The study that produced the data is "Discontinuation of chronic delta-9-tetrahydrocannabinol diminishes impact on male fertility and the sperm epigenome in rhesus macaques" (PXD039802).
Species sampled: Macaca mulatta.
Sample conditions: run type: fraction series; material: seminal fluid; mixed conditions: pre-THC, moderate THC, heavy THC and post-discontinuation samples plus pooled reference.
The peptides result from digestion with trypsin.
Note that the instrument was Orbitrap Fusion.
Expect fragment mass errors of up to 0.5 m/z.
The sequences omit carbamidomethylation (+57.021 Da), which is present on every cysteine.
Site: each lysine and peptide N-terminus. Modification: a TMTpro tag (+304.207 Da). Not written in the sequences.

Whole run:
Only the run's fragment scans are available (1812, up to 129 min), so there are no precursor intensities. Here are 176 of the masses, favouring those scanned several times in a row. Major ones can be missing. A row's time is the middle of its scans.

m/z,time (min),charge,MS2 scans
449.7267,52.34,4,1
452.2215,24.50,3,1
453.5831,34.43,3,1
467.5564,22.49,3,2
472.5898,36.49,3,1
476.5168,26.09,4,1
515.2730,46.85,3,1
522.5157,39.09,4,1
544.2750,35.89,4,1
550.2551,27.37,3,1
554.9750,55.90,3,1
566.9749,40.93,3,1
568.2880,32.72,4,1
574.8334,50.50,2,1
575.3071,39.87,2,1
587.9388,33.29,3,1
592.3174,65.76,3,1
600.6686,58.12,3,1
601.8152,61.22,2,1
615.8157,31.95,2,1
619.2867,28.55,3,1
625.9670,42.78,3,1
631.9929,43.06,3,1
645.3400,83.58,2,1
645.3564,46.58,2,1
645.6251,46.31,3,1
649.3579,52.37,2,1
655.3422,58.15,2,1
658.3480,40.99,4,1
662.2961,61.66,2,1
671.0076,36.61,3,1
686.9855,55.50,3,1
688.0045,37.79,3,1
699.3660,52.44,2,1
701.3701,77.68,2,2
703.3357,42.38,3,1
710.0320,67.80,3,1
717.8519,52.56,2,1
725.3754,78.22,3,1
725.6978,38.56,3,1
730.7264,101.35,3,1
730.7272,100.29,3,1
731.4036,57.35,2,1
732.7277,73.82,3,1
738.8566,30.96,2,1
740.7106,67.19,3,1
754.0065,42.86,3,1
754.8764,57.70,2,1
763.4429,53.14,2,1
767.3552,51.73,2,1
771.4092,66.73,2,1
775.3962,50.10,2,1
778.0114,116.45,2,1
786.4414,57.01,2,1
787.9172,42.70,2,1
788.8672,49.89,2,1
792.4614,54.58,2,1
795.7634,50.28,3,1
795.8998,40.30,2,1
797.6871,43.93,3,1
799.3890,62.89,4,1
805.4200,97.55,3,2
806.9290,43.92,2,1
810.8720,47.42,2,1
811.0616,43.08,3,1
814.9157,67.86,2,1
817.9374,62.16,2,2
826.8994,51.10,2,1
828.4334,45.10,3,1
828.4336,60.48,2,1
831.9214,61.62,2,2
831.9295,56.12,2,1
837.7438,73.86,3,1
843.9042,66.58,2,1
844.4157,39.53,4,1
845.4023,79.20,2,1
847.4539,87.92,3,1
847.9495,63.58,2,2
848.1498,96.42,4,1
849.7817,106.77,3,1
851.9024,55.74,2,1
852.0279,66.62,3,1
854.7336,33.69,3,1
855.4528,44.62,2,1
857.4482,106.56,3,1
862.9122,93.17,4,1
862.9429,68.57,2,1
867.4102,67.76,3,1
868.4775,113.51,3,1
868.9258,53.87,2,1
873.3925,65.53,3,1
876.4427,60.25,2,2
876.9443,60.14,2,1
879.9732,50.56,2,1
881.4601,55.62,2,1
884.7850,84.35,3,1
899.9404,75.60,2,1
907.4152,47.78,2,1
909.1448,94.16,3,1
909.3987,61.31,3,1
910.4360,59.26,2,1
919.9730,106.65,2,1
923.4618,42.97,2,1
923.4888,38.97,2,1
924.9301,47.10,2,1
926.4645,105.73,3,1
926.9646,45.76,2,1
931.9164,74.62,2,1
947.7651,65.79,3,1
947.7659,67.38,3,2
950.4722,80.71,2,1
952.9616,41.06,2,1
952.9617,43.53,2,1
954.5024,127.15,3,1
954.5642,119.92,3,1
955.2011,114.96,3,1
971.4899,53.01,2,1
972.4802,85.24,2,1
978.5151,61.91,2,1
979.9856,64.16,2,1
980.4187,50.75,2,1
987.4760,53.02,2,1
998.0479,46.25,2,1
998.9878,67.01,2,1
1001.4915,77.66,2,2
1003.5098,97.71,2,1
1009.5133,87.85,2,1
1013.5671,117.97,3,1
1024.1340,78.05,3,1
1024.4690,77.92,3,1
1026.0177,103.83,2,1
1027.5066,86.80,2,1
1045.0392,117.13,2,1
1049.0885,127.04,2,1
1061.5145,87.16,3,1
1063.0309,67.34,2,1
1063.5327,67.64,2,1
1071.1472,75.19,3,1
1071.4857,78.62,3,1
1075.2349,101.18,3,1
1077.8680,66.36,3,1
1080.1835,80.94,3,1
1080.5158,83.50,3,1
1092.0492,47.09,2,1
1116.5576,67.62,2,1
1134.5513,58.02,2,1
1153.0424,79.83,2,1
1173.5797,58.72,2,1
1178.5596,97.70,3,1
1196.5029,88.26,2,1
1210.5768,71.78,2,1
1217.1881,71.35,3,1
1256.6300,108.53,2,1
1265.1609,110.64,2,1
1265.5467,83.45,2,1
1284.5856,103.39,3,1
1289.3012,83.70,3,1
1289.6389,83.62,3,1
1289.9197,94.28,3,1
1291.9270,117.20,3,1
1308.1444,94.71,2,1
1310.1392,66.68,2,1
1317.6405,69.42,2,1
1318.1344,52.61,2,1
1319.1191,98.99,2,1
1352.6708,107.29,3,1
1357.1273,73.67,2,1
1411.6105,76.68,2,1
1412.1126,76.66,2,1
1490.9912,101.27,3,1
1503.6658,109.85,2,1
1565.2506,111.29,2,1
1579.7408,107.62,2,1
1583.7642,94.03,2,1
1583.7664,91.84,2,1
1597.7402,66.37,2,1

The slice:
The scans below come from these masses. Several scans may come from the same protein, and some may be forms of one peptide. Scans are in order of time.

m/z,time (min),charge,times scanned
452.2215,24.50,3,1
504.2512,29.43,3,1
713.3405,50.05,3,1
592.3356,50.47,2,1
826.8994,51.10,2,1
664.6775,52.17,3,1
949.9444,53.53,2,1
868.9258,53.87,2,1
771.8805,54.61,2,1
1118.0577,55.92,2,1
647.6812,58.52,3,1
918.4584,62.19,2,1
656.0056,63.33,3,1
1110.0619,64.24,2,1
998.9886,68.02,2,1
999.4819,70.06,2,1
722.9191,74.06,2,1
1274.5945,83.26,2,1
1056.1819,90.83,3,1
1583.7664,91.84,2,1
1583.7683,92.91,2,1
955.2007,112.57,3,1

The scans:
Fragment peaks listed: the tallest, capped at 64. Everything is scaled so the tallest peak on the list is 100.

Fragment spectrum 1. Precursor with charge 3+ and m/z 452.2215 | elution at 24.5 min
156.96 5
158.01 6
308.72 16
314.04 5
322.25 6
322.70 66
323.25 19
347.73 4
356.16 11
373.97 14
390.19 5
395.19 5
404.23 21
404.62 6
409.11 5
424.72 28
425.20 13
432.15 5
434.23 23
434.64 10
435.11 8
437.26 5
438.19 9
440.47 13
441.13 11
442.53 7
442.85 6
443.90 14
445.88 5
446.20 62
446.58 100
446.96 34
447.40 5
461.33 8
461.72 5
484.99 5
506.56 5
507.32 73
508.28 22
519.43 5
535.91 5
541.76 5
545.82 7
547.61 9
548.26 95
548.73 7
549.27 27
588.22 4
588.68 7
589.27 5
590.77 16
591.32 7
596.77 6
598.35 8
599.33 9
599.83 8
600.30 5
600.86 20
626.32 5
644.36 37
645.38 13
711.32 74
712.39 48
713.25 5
Assigned peaks: 434.23: y(3) +CVR; 548.26: y(4) +N; 711.32: y(5) +Y; 356.16: y(5)(2+); 424.72: y(6)(2+) +H; 507.32: b(2) +SD; 644.36: b(3) +H; 322.70: b(3)(2+); 404.23: b(4)(2+) +Y; 461.33: b(5)(2+) +N; 590.77: b(7)(2+) +CV; 626.32: b(3)-H2O; 446.58: p-H2O(3+); 508.28: b(2) iso1; 645.38: b(3) iso1
Peptide matches:
* SDHYNCVR [confident]
Protein: Beta-defensin 1 (DEFB1, O18794)

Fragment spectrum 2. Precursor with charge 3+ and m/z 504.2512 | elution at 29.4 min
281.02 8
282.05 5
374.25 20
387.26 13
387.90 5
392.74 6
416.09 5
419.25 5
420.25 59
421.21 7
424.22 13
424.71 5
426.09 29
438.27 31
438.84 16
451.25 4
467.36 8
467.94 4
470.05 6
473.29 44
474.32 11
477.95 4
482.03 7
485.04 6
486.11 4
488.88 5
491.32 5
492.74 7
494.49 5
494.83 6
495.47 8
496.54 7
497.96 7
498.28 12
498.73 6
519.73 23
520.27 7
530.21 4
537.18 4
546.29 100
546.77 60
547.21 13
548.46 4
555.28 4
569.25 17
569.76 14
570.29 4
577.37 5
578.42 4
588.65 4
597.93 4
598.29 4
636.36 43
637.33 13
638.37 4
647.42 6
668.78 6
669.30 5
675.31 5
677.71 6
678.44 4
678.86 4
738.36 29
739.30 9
Assigned peaks: 374.25: y(4); 473.29: y(5) +V; 636.36: y(6) +Y; 387.26: y(7)(2+) +H; 546.29: y(10)(2+) +TGC; 420.25: b(1) +D; 738.36: b(4) +TGC; 438.27: b(5)(2+) +H; 519.73: b(6)(2+) +Y; 569.25: b(7)(2+) +V; 498.28: p-H2O(3+); 421.21: b(1) iso1; 474.32: y(5) iso1; 637.33: y(6) iso1; 739.30: b(4) iso1
Peptide matches:
* DTGCHYVGAAR [confident]
Protein: Protein-glutamine gamma-glutamyltransferase 4 (TGM4, A0A5F8AHV0)

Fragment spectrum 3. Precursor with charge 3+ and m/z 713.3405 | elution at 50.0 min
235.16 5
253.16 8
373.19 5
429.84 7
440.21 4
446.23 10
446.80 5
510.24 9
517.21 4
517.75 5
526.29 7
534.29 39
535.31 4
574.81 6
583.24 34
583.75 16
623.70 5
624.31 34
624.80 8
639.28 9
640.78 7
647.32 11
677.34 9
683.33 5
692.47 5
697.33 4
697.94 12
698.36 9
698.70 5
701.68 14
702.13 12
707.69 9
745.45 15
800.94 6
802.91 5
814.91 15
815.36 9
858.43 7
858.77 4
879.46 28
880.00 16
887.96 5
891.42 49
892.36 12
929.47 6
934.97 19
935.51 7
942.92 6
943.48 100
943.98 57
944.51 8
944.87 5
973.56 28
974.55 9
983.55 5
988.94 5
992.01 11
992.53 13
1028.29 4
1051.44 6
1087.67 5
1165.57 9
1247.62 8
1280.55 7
Assigned peaks: 253.16: y(2) +PH; 510.24: y(4) +EQ; 647.32: y(5) +H; 891.42: y(7) +PF; 446.23: y(7)(2+); 1051.44: y(8) +C; 526.29: y(8)(2+); 1165.57: y(9) +N; 583.24: y(9)(2+); 1280.55: y(10) +D; 640.78: y(10)(2+); 697.33: y(11)(2+) +L; 802.91: y(13)(2+) +PN; 534.29: b(2) +TQ; 745.45: b(4) +PN; 973.56: b(6) +LD; 1087.67: b(7) +N; 1247.62: b(8) +C; 624.31: b(8)(2+); 814.91: b(11)(2+) +PFH; 879.46: b(12)(2+) +E; 943.48: b(13)(2+) +Q; 992.01: b(14)(2+) +P; 235.16: y(2)-H2O; 707.69: p-H2O(3+); 892.36: y(7) iso1; 974.55: b(6) iso1
Peptide matches:
* TQPNLDNCPFHEQPH [confident]
Protein: Cystatin-C (CST3, O19092)

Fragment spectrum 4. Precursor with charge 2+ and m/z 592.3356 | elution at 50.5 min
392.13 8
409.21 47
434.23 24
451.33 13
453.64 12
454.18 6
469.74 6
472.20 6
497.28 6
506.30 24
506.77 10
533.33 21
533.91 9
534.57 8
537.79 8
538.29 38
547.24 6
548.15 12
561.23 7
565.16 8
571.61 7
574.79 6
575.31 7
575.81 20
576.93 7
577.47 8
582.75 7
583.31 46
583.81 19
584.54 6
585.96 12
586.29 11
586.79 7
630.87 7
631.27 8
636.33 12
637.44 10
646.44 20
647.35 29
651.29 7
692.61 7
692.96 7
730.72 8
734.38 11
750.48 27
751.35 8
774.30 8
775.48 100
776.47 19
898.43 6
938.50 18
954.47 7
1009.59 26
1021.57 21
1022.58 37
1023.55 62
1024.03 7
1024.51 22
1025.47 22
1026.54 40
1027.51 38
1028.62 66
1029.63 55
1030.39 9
Assigned peaks: 409.21: y(3) +YAR; 538.29: y(4) +E; 651.29: y(5) +I; 750.48: y(6) +V; 434.23: b(1) +E; 533.33: b(2) +V; 646.44: b(3) +I; 775.48: b(4) +E; 938.50: b(5) +Y; 1009.59: b(6) +A; 392.13: y(3)-NH3; 583.31: p-H2O(2+); 751.35: y(6) iso1; 776.47: b(4) iso1
Peptide matches:
* EVIEYAR [confident]
Protein: Beta-hexosaminidase (HEXA, F7GQ07)

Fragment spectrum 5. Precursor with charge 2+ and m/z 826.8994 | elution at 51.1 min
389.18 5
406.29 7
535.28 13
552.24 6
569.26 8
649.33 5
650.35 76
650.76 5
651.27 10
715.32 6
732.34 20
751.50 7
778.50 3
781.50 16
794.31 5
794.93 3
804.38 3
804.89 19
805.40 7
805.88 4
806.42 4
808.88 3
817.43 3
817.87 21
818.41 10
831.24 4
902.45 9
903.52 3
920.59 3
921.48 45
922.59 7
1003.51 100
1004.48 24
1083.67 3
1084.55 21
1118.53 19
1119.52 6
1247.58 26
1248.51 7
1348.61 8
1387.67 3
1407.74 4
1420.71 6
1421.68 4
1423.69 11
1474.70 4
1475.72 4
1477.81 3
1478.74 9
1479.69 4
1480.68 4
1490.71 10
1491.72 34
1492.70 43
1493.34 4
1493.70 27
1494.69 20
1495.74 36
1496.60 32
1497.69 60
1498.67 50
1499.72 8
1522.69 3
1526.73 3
Assigned peaks: 569.26: y(4); 732.34: y(5) +Y; 902.45: y(7) +AV; 1003.51: y(8) +T; 1118.53: y(9) +D; 535.28: b(2) +TE; 650.35: b(3) +D; 751.50: b(4) +T; 921.48: b(6) +AV; 1084.55: b(7) +Y; 1407.74: b(9) +YC; 1478.74: b(10) +A; 389.18: y(3)-NH3; 552.24: y(4)-NH3; 715.32: y(5)-NH3; 804.38: b(5)-H2O; 805.40: b(5)-NH3; 1247.58: y(10) or b(8); 817.87: p-H2O(2+); 922.59: b(6) iso1; 1004.48: y(8) iso1; 1119.52: y(9) iso1; 1479.69: b(10) iso1
Peptide matches:
* TEDTAVYYCAR [confident]
Protein: a variant or close relative of Ig-like domain-containing protein (EGK_21453, G8F172)

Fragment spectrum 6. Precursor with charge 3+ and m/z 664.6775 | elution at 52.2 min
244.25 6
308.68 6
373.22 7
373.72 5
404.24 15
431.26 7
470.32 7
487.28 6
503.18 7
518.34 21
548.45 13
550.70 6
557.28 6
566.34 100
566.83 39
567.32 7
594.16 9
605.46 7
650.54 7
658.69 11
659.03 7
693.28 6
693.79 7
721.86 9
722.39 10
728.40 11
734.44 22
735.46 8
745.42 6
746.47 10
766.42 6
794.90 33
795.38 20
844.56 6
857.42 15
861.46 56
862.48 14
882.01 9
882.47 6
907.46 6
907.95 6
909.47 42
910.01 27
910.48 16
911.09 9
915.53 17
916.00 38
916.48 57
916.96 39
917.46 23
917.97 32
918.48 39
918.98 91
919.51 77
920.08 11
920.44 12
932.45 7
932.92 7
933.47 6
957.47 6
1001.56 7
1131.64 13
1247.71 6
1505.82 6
Assigned peaks: 244.25: y(4)(2+); 745.42: y(6) +EE; 373.22: y(6)(2+); 1131.64: y(10); 566.34: y(10)(2+); 766.42: y(14)(2+); 794.90: y(15)(2+) +G; 404.24: b(1) +V; 518.34: b(3) +GG; 746.47: b(5) +PM; 861.46: b(6) +D; 932.45: b(7) +A; 1247.71: b(10) +SVE; 1505.82: b(12) +EE; 909.47: b(15)(2+) +GVR; 470.32: y(4)-NH3; 857.42: y(7)-NH3; 557.28: y(10)-H2O(2+); 1001.56: b(8)-H2O; 550.70: b(9)-H2O(2+); 728.40: b(5)-H2O or y(6)-NH3; 658.69: p-H2O(3+); 862.48: b(6) iso1
Peptide matches:
* VGGPMDASVEEEGVRR [confident]
Protein: Cystatin-C (CST3, O19092)

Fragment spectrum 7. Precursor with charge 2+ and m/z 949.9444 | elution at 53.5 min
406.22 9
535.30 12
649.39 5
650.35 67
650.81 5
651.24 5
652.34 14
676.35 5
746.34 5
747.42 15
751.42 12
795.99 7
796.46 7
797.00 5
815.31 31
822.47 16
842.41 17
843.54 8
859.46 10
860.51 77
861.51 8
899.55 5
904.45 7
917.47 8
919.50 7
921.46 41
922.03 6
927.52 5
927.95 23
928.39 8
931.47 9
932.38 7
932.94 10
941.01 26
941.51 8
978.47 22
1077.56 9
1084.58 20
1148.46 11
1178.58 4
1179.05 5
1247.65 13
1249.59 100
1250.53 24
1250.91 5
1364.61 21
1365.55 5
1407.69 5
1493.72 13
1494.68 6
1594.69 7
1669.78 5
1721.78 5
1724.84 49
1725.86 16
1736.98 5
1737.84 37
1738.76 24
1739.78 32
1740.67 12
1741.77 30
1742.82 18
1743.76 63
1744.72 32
Assigned peaks: 652.34: y(5); 815.31: y(6) +Y; 978.47: y(7) +Y; 1077.56: y(8) +V; 1148.46: y(9) +A; 1249.59: y(10) +T; 1364.61: y(11) +D; 1493.72: y(12) +E; 747.42: y(12)(2+); 406.22: b(1) +T; 535.30: b(2) +E; 650.35: b(3) +D; 751.42: b(4) +T; 822.47: b(5) +A; 921.46: b(6) +V; 1084.58: b(7) +Y; 1247.65: b(8) +Y; 1407.69: b(9) +C; 904.45: b(6)-NH3; 941.01: p-H2O(2+); 1250.53: y(10) iso1; 1365.55: y(11) iso1; 1494.68: y(12) iso1
Peptide matches:
* TEDTAVYYCTRDT [confident]
Protein: a variant or close relative of Ig-like domain-containing protein (EGK_21453, G8F172)

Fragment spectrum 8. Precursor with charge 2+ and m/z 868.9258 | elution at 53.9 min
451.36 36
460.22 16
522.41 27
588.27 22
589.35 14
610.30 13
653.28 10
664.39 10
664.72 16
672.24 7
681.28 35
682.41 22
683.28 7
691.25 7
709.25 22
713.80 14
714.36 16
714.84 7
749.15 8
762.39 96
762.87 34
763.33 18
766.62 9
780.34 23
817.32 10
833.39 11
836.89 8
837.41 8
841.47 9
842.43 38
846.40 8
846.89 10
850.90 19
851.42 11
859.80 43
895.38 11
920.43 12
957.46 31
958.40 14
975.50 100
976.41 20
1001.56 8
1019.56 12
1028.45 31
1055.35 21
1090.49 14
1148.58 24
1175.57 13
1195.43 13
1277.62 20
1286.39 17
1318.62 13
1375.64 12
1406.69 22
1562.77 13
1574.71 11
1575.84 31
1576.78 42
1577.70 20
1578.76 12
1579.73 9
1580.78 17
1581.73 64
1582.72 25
Assigned peaks: 460.22: y(4); 589.35: y(5) +E; 817.32: y(7) +VE; 975.50: y(9) +AS; 1090.49: y(10) +D; 1318.62: y(12) +PM; 1375.64: y(13) +G; 762.39: b(5); 833.39: b(6) +A; 920.43: b(7) +S; 1019.56: b(8) +V; 1148.58: b(9) +E; 1277.62: b(10) +E; 1406.69: b(11) +E; 1562.77: b(13) +GV; 1001.56: b(8)-H2O; 859.80: p-H2O(2+); 976.41: y(9) iso1
Peptide matches:
* GGPMDASVEEEGVR [confident]
Protein: Cystatin-C (CST3, O19092)

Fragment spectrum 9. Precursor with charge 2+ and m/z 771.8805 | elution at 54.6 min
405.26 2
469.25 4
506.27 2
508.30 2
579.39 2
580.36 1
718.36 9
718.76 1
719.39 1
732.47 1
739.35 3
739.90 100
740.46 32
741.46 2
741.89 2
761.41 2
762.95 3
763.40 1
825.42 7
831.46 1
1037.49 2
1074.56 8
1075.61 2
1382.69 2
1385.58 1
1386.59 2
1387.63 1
Assigned peaks: 469.25: y(3) +FM[Oxidation]R; 825.42: y(6) +IQD; 506.27: b(2) +SN; 718.36: b(4) +PD; 831.46: b(5) +I; 1074.56: b(7) +QD; 762.95: p-H2O(2+); 1075.61: b(7) iso1
Peptide matches:
* SNPDIQDFM[Oxidation]R [probable]
Protein: Beta-hexosaminidase (HEXA, F7GQ07)

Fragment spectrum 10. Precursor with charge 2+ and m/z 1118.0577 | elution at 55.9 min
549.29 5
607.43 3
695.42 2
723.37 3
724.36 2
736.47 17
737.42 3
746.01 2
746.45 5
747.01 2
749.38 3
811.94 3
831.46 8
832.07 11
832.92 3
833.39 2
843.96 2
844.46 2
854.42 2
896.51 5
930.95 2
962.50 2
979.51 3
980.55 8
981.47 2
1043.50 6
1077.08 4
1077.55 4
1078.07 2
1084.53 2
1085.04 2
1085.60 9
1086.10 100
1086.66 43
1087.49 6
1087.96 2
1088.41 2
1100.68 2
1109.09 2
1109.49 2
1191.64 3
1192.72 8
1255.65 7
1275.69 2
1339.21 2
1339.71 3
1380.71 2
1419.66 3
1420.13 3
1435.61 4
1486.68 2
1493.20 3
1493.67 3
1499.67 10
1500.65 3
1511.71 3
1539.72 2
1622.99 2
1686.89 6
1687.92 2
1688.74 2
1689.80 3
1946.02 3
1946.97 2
Assigned peaks: 607.43: y(2) +RK; 736.47: y(3) +E; 980.55: y(5) +ED; 1192.72: y(7) +PD; 1339.71: y(8) +M[Oxidation]; 1486.68: y(9) +F; 1686.89: y(11) +TV; 843.96: y(11)(2+); 549.29: b(2) +ED; 749.38: b(4) +TV; 896.51: b(5) +F; 1043.50: b(6) +M[Oxidation]; 1255.65: b(8) +PD; 1499.67: b(10) +ED; 962.50: y(5)-H2O; 1077.55: y(6)-H2O; 737.42: y(3) iso1; 981.47: y(5) iso1; 1500.65: b(10) iso1; 1687.92: y(11) iso1
Peptide matches:
* EDTVFM[Oxidation]PDEDERK [confident]
Protein: Protein-glutamine gamma-glutamyltransferase 4 (TGM4, A0A5F8AHV0)

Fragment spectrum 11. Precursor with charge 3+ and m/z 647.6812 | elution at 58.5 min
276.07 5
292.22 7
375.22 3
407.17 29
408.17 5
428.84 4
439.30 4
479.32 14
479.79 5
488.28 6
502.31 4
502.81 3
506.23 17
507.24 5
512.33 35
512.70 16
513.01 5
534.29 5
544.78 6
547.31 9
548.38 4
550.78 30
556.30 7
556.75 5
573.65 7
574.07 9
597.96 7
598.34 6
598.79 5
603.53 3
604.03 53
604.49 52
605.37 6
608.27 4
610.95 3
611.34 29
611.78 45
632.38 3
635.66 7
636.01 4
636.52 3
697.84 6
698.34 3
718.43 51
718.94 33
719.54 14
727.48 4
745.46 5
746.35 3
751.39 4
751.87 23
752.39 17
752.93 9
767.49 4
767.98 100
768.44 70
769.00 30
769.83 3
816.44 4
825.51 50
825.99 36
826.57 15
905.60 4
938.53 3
Assigned peaks: 292.22: y(2) +CI; 407.17: y(3) +D; 506.23: y(4) +V; 938.53: y(5) +K; 534.29: y(6)(2+) +E; 697.84: y(9)(2+) +PTE; 547.31: b(2) +NQ; 745.46: b(4) +PT; 718.43: b(7)(2+) +EEK; 767.98: b(8)(2+) +V; 825.51: b(9)(2+) +D; 905.60: b(10)(2+) +C; 408.17: y(3) iso1; 507.24: y(4) iso1; 548.38: b(2) iso1; 746.35: b(4) iso1
Peptide matches:
* NQPTEEKVDCI [confident]
Protein: Aspartylglucosaminidase (EGK_16258, G7MSC8)

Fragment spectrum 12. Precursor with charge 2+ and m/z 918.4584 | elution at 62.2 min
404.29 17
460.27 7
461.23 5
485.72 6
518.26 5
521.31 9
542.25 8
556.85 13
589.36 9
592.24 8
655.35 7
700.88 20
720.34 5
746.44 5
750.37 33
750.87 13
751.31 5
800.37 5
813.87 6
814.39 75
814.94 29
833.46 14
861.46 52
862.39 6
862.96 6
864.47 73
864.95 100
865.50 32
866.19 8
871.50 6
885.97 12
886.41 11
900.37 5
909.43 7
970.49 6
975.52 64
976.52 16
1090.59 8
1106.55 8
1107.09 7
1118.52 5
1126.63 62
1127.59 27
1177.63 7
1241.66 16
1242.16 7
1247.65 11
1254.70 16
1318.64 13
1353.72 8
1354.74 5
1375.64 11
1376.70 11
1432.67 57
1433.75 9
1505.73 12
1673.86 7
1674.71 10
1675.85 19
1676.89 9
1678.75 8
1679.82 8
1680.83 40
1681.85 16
Against scan 8, this peptide measures about 99.07 Da heavier. Recurring here: that scan's y(4), y(5), y(9), y(12) and y(13). Shifted by that mass: that scan's b(5) to 861.46 (b(6) here), b(8) to 1118.52 (b(9) here), b(9) to 1247.65 (b(10) here), b(10) to 1376.70 (b(11) here), b(11) to 1505.73 (b(12) here).
Assigned peaks: 460.27: y(4); 589.36: y(5) +E; 975.52: y(9); 1318.64: y(12) +PMD; 1375.64: y(13) +G; 1432.67: y(14) +G; 404.29: b(1) +V; 518.26: b(3) +GG; 746.44: b(5) +PM; 861.46: b(6) +D; 1118.52: b(9) +ASV; 1247.65: b(10) +E; 1376.70: b(11) +E; 1505.73: b(12) +E; 800.37: y(7)-NH3; 886.41: y(8)-H2O; 833.46: a(6); 909.43: p-H2O(2+); 862.39: b(6) iso1; 976.52: y(9) iso1; 1433.75: y(14) iso1
Peptide matches:
* VGGPMDASVEEEGVR [confident]
Protein: Cystatin-C (CST3, O19092)

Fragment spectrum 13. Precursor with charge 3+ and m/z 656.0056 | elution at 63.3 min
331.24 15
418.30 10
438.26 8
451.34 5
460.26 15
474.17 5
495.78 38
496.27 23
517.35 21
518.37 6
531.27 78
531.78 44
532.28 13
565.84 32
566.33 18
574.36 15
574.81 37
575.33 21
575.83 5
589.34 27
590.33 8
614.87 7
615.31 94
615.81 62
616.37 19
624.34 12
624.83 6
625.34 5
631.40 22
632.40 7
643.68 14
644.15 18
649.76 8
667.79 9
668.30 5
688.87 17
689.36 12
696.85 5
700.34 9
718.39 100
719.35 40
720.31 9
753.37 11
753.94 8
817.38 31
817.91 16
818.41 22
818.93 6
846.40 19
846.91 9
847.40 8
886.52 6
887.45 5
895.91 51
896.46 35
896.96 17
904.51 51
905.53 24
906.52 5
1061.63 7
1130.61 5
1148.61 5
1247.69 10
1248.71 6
Assigned peaks: 331.24: y(3) +GVR; 460.26: y(4) +E; 589.34: y(5) +E; 718.39: y(6) +E; 817.38: y(7) +V; 904.51: y(8) +S; 667.79: y(12)(2+); 418.30: b(1) +L; 517.35: b(2) +V; 574.36: b(3) +G; 631.40: b(4) +G; 1061.63: b(8); 531.27: b(8)(2+); 1148.61: b(9) +S; 574.81: b(9)(2+); 1247.69: b(10) +V; 624.34: b(10)(2+); 688.87: b(11)(2+) +E; 753.37: b(12)(2+) +E; 817.91: b(13)(2+) +E; 846.40: b(14)(2+) +G; 895.91: b(15)(2+) +V; 700.34: y(6)-H2O; 886.52: y(8)-H2O; 1130.61: b(9)-H2O; 565.84: b(9)-H2O(2+); 615.31: b(10)-H2O(2+); 649.76: p-H2O(3+); 518.37: b(2) iso1; 590.33: y(5) iso1; 632.40: b(4) iso1; 719.35: y(6) iso1; 905.53: y(8) iso1; 1248.71: b(10) iso1
Peptide matches:
* LVGGPM[Oxidation]DASVEEEGVR at M+1 [confident]
Protein: Cystatin-C (CST3, O19092)

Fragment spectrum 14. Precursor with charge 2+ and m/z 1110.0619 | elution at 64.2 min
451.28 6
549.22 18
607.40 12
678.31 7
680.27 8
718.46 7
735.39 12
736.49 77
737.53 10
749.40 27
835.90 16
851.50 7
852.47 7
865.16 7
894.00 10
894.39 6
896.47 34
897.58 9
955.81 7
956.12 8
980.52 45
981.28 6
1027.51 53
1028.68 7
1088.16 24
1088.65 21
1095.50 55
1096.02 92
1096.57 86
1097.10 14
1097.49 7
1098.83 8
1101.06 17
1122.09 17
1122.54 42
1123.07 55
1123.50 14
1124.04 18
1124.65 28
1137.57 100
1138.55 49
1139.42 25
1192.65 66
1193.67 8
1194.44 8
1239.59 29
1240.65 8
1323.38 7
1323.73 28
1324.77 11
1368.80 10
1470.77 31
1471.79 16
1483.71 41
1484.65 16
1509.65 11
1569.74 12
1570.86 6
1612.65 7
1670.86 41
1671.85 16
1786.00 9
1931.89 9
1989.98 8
Against scan 10, this peptide measures about 15.99 Da lighter. Shared peaks include scan 10's b(2), b(4), b(5), y(2), y(3), y(5) and y(7). Shifted by that mass: that scan's b(6) to 1027.51, b(8) to 1239.59, b(10) to 1483.71, y(8) to 1323.73, y(9) to 1470.77.
Assigned peaks: 451.28: y(1) +K; 607.40: y(2) +R; 736.49: y(3) +E; 851.50: y(4) +D; 980.52: y(5) +E; 1095.50: y(6) +D; 1192.65: y(7) +P; 1323.73: y(8) +M; 1470.77: y(9) +F; 1569.74: y(10) +V; 1670.86: y(11) +T; 835.90: y(11)(2+); 1786.00: y(12) +D; 549.22: b(2) +ED; 749.40: b(4) +TV; 896.47: b(5) +F; 1027.51: b(6) +M; 1124.65: b(7) +P; 1239.59: b(8) +D; 1368.80: b(9) +E; 1483.71: b(10) +D; 1612.65: b(11) +E; 718.46: y(3)-H2O; 1101.06: p-H2O(2+); 737.53: y(3) iso1; 897.58: b(5) iso1; 1028.68: b(6) iso1; 1193.67: y(7) iso1; 1240.65: b(8) iso1; 1324.77: y(8) iso1; 1471.79: y(9) iso1; 1484.65: b(10) iso1; 1570.86: y(10) iso1; 1671.85: y(11) iso1
Peptide matches:
* EDTVFMPDEDERK [confident]
Protein: Protein-glutamine gamma-glutamyltransferase 4 (TGM4, A0A5F8AHV0)

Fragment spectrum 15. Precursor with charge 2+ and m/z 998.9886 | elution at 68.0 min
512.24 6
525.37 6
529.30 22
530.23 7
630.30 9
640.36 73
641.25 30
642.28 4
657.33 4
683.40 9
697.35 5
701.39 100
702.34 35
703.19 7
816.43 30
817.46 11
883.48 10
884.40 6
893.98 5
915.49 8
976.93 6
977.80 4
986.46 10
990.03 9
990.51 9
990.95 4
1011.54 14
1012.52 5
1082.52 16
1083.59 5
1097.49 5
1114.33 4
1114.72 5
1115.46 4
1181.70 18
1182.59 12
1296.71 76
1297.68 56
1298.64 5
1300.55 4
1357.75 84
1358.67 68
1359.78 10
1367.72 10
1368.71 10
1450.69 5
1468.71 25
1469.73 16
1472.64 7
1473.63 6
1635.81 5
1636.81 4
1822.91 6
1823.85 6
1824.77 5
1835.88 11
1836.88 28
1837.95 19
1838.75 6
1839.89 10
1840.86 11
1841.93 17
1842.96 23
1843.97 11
Assigned peaks: 529.30: y(4); 630.30: y(5) +T; 701.39: y(6) +A; 816.43: y(7) +D; 915.49: y(8) +V; 986.46: y(9) +A; 1114.72: y(10) +Q; 1300.55: y(11) +W; 1357.75: y(12) +G; 1472.64: y(13) +D; 1635.81: y(14) +Y; 525.37: b(2) +GY; 640.36: b(3) +D; 697.35: b(4) +G; 883.48: b(5) +W; 1011.54: b(6) +Q; 1082.52: b(7) +A; 1181.70: b(8) +V; 1296.71: b(9) +D; 1367.72: b(10) +A; 1468.71: b(11) +T; 1822.91: b(14) +PQE; 512.24: y(4)-NH3; 683.40: y(6)-H2O; 1097.49: y(10)-NH3; 1450.69: b(11)-H2O; 990.03: p-H2O(2+); 530.23: y(4) iso1; 641.25: b(3) iso1; 702.34: y(6) iso1; 817.46: y(7) iso1; 884.40: b(5) iso1; 1012.52: b(6) iso1; 1083.59: b(7) iso1; 1182.59: b(8) iso1; 1297.68: b(9) iso1; 1358.67: y(12) iso1; 1368.71: b(10) iso1; 1469.73: b(11) iso1; 1473.63: y(13) iso1; 1636.81: y(14) iso1; 1823.85: b(14) iso1
Peptide matches:
* GYDGWQAVDATPQER [confident]
Protein: Protein-glutamine gamma-glutamyltransferase 4 (TGM4, A0A5F8AHV0)

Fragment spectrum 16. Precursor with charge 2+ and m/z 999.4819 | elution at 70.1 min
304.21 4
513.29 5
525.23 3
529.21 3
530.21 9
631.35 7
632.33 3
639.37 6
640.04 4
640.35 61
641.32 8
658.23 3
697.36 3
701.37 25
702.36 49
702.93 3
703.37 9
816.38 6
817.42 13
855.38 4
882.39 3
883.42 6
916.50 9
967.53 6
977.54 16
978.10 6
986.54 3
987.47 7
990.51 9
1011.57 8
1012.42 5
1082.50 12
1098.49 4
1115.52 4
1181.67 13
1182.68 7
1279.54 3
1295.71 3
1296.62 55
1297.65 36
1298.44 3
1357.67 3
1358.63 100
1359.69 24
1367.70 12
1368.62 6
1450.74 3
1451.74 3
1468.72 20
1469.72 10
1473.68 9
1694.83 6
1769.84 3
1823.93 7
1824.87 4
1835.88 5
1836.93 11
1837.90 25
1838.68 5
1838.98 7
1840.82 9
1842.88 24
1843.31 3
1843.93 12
Relative to scan 15, this peptide measures about 0.99 Da heavier. Recurring here: scan 15's b(4), b(5), b(6), b(7), b(8), b(9), b(10) and b(11).
Assigned peaks: 304.21: y(2) +ER; 530.21: y(4) +PQ[Deamidated]; 631.35: y(5) +T; 702.36: y(6) +A; 817.42: y(7) +D; 916.50: y(8) +V; 987.47: y(9) +A; 1115.52: y(10) +Q; 1358.63: y(12) +GW; 1473.68: y(13) +D; 525.23: b(2) +GY; 640.35: b(3) +D; 697.36: b(4) +G; 883.42: b(5) +W; 1011.57: b(6) +Q; 1082.50: b(7) +A; 1181.67: b(8) +V; 1296.62: b(9) +D; 1367.70: b(10) +A; 1468.72: b(11) +T; 1694.83: b(13) +PQ[Deamidated]; 1823.93: b(14) +E; 513.29: y(4)-NH3; 1098.49: y(10)-NH3; 1279.54: b(9)-NH3; 1450.74: b(11)-H2O; 855.38: a(5); 990.51: p-H2O(2+); 632.33: y(5) iso1; 641.32: b(3) iso1; 1012.42: b(6) iso1; 1182.68: b(8) iso1; 1297.65: b(9) iso1; 1359.69: y(12) iso1; 1368.62: b(10) iso1; 1469.72: b(11) iso1; 1824.87: b(14) iso1
Peptide matches:
* GYDGWQAVDATPQ[Deamidated]ER [confident]
Protein: Protein-glutamine gamma-glutamyltransferase 4 (TGM4, A0A5F8AHV0)

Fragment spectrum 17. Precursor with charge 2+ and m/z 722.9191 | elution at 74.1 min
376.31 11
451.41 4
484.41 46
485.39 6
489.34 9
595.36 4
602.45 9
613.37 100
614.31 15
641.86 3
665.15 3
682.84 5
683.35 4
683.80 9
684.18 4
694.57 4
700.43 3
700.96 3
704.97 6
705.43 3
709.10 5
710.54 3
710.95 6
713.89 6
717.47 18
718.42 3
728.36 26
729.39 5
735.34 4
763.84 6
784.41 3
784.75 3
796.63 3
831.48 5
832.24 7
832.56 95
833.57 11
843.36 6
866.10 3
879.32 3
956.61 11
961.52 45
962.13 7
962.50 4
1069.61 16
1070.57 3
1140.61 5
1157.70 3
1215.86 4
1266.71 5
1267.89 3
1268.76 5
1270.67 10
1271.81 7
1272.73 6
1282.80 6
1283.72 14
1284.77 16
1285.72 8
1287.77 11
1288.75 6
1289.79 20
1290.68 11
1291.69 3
Assigned peaks: 484.41: y(4); 613.37: y(5) +E; 728.36: y(6) +D; 843.36: y(7) +D; 956.61: y(8) +L; 1069.61: y(9) +I; 376.31: b(1) +A; 489.34: b(2) +I; 602.45: b(3) +L; 717.47: b(4) +D; 832.56: b(5) +D; 961.52: b(6) +E; 1157.70: b(8) +PV; 1270.67: b(9) +I; 595.36: y(5)-H2O; 713.89: p-H2O(2+); 485.39: y(4) iso1; 614.31: y(5) iso1; 718.42: b(4) iso1; 729.39: y(6) iso1; 833.57: b(5) iso1; 1070.57: y(9) iso1; 1271.81: b(9) iso1
Peptide matches:
* AILDDEPVIR [confident]
Protein: Protein-glutamine gamma-glutamyltransferase 4 (TGM4, A0A5F8AHV0)

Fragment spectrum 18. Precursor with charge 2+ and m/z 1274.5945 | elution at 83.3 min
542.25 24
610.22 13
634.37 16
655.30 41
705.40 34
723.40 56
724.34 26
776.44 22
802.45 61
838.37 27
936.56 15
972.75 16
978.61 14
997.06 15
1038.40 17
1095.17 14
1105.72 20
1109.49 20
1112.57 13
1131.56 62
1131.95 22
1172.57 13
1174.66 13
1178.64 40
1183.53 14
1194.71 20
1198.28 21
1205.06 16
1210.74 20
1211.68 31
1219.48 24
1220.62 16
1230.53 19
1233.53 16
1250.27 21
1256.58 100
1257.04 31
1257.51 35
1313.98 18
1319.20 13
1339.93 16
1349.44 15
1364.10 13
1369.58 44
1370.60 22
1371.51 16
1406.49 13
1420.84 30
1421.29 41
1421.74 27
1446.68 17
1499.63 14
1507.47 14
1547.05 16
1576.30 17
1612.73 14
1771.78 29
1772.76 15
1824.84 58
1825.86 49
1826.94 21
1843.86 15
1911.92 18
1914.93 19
Assigned peaks: 610.22: y(5); 723.40: y(6) +L; 838.37: y(7) +D; 1038.40: y(9) +AE; 1369.58: y(12) +GNC; 1771.78: y(15) +CLE; 634.37: b(3) +DTL; 705.40: b(4) +A; 776.44: b(5) +A; 936.56: b(6) +C; 1178.64: b(8) +LE; 1824.84: b(14); 724.34: y(6) iso1; 1370.60: y(12) iso1; 1772.76: y(15) iso1; 1825.86: b(14) iso1
Peptide matches:
* DTLAACLEGNCAEDLGTNYR at M+1 [likely]
* DTLAACLEGN[Deamidated]CAEDLGTNYR [unlikely]
A deamidated peptide is hard to tell from a heavier isotope of the unmodified one.
Protein: Prothrombin (F2, A0A5F8AUQ8)

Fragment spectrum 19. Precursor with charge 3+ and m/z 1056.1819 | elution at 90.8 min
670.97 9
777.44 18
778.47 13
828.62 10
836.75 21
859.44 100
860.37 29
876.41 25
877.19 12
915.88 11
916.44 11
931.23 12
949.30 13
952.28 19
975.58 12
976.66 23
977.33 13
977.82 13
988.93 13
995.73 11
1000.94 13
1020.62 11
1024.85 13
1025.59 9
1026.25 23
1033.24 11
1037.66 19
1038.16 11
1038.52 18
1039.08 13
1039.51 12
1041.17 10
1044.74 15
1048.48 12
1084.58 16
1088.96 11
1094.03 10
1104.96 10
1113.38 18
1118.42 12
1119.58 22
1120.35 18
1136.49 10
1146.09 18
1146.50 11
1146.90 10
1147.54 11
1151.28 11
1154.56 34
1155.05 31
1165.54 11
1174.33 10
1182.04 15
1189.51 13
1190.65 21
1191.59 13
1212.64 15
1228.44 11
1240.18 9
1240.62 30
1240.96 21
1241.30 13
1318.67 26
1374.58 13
Assigned peaks: 876.41: y(8); 1048.48: y(10) +AT; 1119.58: y(11) +A; 1190.65: y(12) +A; 1318.67: y(14) +GA; 1154.56: y(25)(2+); 859.44: b(6); 1084.58: b(9) +PGA; 1212.64: b(11) +GA; 988.93: b(19)(2+); 860.37: b(6) iso1; 1191.59: y(12) iso1
Peptide matches:
* VGDSPVPGAGAYADDTAGAAAATGDGDILMR [probable]
Protein: Aspartylglucosaminidase (EGK_16258, G7MSC8)

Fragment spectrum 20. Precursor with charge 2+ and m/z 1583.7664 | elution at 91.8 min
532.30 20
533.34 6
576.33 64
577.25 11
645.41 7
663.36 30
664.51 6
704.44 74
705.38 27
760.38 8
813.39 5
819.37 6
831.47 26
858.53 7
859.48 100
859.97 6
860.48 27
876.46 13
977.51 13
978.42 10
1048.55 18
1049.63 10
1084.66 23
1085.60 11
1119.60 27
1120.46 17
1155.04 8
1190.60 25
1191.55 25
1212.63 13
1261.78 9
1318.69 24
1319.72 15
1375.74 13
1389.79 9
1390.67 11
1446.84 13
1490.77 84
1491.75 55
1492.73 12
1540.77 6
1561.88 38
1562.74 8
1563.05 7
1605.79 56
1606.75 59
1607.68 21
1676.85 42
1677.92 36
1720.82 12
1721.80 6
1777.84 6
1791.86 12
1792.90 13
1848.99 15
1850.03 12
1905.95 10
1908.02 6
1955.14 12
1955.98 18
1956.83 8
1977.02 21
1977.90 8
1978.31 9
The same neutral mass as scan 19, at another charge. Shared peaks include scan 19's b(6), b(9), b(11), y(8), y(10), y(11), y(12) and y(14).
Assigned peaks: 532.30: y(4); 704.44: y(6) +GD; 819.37: y(7) +D; 876.46: y(8) +G; 977.51: y(9) +T; 1048.55: y(10) +A; 1119.60: y(11) +A; 1190.60: y(12) +A; 1261.78: y(13) +A; 1318.69: y(14) +G; 1389.79: y(15) +A; 1490.77: y(16) +T; 1605.79: y(17) +D; 1720.82: y(18) +D; 1791.86: y(19) +A; 576.33: b(3) +VGD; 663.36: b(4) +S; 760.38: b(5) +P; 859.48: b(6) +V; 1084.66: b(9) +PGA; 1212.63: b(11) +GA; 1375.74: b(12) +Y; 1446.84: b(13) +A; 1561.88: b(14) +D; 1676.85: b(15) +D; 1777.84: b(16) +T; 1848.99: b(17) +A; 1905.95: b(18) +G; 1977.02: b(19) +A; 858.53: y(8)-H2O; 645.41: b(4)-H2O; 831.47: a(6); 533.34: y(4) iso1; 577.25: b(3) iso1; 664.51: b(4) iso1; 705.38: y(6) iso1; 978.42: y(9) iso1; 1049.63: y(10) iso1; 1085.60: b(9) iso1; 1120.46: y(11) iso1; 1319.72: y(14) iso1; 1491.75: y(16) iso1; 1562.74: b(14) iso1; 1606.75: y(17) iso1; 1677.92: b(15) iso1; 1721.80: y(18) iso1; 1792.90: y(19) iso1; 1850.03: b(17) iso1; 1977.90: b(19) iso1
Peptide matches:
* VGDSPVPGAGAYADDTAGAAAATGDGDILMR [confident]
Protein: Aspartylglucosaminidase (EGK_16258, G7MSC8)

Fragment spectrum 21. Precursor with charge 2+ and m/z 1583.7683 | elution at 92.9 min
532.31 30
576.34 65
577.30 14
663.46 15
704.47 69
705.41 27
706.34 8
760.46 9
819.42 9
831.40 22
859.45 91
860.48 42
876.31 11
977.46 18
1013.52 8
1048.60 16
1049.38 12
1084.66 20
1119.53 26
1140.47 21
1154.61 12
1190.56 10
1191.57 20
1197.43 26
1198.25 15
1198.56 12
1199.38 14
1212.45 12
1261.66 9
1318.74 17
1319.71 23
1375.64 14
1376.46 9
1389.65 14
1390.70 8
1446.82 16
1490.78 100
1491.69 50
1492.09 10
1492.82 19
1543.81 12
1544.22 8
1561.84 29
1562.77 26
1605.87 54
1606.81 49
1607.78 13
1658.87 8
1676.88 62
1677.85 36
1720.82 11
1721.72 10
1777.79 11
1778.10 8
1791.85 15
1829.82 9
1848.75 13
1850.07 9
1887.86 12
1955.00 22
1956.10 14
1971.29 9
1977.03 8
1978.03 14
The same neutral mass as scan 19, at another charge, but 2 min later. The peaks in common include that scan's b(6), b(9), y(10), y(11), y(12), y(14) and y(25)(2+).
Assigned peaks: 532.31: y(4); 704.47: y(6) +GD; 819.42: y(7) +D; 977.46: y(9) +TG; 1048.60: y(10) +A; 1119.53: y(11) +A; 1190.56: y(12) +A; 1261.66: y(13) +A; 1318.74: y(14) +G; 1389.65: y(15) +A; 1490.78: y(16) +T; 1605.87: y(17) +D; 1720.82: y(18) +D; 1791.85: y(19) +A; 1955.00: y(20) +Y; 1154.61: y(25)(2+); 576.34: b(3) +VGD; 663.46: b(4) +S; 760.46: b(5) +P; 859.45: b(6) +V; 1084.66: b(9) +PGA; 1375.64: b(12) +GAY; 1446.82: b(13) +A; 1561.84: b(14) +D; 1676.88: b(15) +D; 1777.79: b(16) +T; 1977.03: b(19) +AGA; 1543.81: b(14)-H2O; 1658.87: b(15)-H2O; 1887.86: b(18)-H2O; 577.30: b(3) iso1; 705.41: y(6) iso1; 860.48: b(6) iso1; 1376.46: b(12) iso1; 1390.70: y(15) iso1; 1491.69: y(16) iso1; 1562.77: b(14) iso1; 1606.81: y(17) iso1; 1677.85: b(15) iso1; 1721.72: y(18) iso1; 1956.10: y(20) iso1
Peptide matches:
* VGDSPVPGAGAYADDTAGAAAATGDGDILMR [confident]
Protein: Aspartylglucosaminidase (EGK_16258, G7MSC8)

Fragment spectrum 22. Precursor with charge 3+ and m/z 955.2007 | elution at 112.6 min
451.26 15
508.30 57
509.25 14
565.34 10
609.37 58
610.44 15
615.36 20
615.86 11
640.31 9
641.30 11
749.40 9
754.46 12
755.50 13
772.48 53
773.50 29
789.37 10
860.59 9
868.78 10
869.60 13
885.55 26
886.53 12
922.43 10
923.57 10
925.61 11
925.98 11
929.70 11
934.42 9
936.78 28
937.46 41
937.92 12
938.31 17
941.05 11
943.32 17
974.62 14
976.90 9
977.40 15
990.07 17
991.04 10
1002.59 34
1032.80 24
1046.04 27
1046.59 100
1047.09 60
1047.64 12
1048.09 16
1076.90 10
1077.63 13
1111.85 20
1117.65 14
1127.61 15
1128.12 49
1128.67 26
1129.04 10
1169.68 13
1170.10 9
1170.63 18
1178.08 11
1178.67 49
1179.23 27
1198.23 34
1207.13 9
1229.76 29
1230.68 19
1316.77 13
Assigned peaks: 451.26: y(1) +K; 508.30: y(2) +G; 609.37: y(3) +T; 772.48: y(4) +Y; 885.55: y(5) +L; 1229.76: y(20)(2+); 1002.59: b(7); 1117.65: b(8) +N[Deamidated]; 869.60: b(14)(2+); 925.98: b(15)(2+) +L; 990.07: b(16)(2+) +Q; 1046.59: b(17)(2+) +L; 1128.12: b(18)(2+) +Y; 1178.67: b(19)(2+) +T; 1207.13: b(20)(2+) +G; 754.46: y(4)-H2O; 860.59: b(14)-H2O(2+); 1198.23: b(20)-H2O(2+); 974.62: a(7); 509.25: y(2) iso1; 610.44: y(3) iso1; 773.50: y(4) iso1
Peptide matches:
* TAALQNVN[Deamidated]ISGSFELQLYTGK [possible]
* TAALQNVNISGSFELQ[Deamidated]LYTGK [unlikely]
Localization is not certain.
Protein: Protein-glutamine gamma-glutamyltransferase 4 (TGM4, A0A5F8AHV0), if the peptide is right

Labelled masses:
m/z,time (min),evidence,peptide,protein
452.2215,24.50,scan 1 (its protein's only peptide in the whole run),SDHYNCVR,DEFB1 (rests on one peptide)
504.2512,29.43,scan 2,DTGCHYVGAAR,TGM4
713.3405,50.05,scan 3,TQPNLDNCPFHEQPH,CST3
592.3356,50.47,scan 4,EVIEYAR,HEXA
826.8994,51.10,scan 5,TEDTAVYYCAR,a variant or close relative of Ig-like domain-containing protein (G8F172)
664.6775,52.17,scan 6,VGGPMDASVEEEGVRR,CST3
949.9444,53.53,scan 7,TEDTAVYYCTRDT,a variant or close relative of Ig-like domain-containing protein (G8F172)
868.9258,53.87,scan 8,GGPMDASVEEEGVR,CST3
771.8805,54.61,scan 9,SNPDIQDFM[Oxidation]R,HEXA
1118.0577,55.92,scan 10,EDTVFM[Oxidation]PDEDERK,TGM4
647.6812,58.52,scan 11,NQPTEEKVDCI,Aspartylglucosaminidase (G7MSC8)
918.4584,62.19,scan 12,VGGPMDASVEEEGVR,CST3
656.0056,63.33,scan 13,LVGGPM[Oxidation]DASVEEEGVR at M+1,CST3
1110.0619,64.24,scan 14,EDTVFMPDEDERK,TGM4
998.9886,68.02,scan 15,GYDGWQAVDATPQER,TGM4
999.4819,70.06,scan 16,GYDGWQAVDATPQ[Deamidated]ER,TGM4
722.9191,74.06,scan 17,AILDDEPVIR,TGM4
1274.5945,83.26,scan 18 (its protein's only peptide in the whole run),DTLAACLEGNCAEDLGTNYR at M+1 (uncertain),Prothrombin (A0A5F8AUQ8) (rests on one peptide)
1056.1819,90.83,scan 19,VGDSPVPGAGAYADDTAGAAAATGDGDILMR,Aspartylglucosaminidase (G7MSC8)
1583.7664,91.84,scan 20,VGDSPVPGAGAYADDTAGAAAATGDGDILMR,Aspartylglucosaminidase (G7MSC8)
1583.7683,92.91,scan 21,VGDSPVPGAGAYADDTAGAAAATGDGDILMR,Aspartylglucosaminidase (G7MSC8)
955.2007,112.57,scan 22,TAALQNVN[Deamidated]ISGSFELQLYTGK (only a guess),"TGM4, if the peptide is right"

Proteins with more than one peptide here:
- Scans 2, 10, 14, 15, 16 and 17: 4 peptides of Protein-glutamine gamma-glutamyltransferase 4 (TGM4, A0A5F8AHV0). These scans cover residues 144-156, 162-172, 342-356 and 553-562 of its 684 residues. Scan 22 may belong here too.
- Scans 3, 6, 8, 12 and 13: 5 peptides of Cystatin-C (CST3, O19092). These scans cover residues 35-51 and 102-116 of its 146 residues.
- Scans 4 and 9: 2 peptides of Beta-hexosaminidase (HEXA, F7GQ07). These scans cover residues 241-247 and 331-340 of its 554 residues.
- Scans 5 and 7: 2 peptides of Ig-like domain-containing protein (EGK_21453, G8F172) or of its close relatives.
- Scans 11, 19, 20 and 21: 2 peptides of Aspartylglucosaminidase (EGK_16258, G7MSC8). These scans cover residues 235-265 and 337-347 of its 347 residues.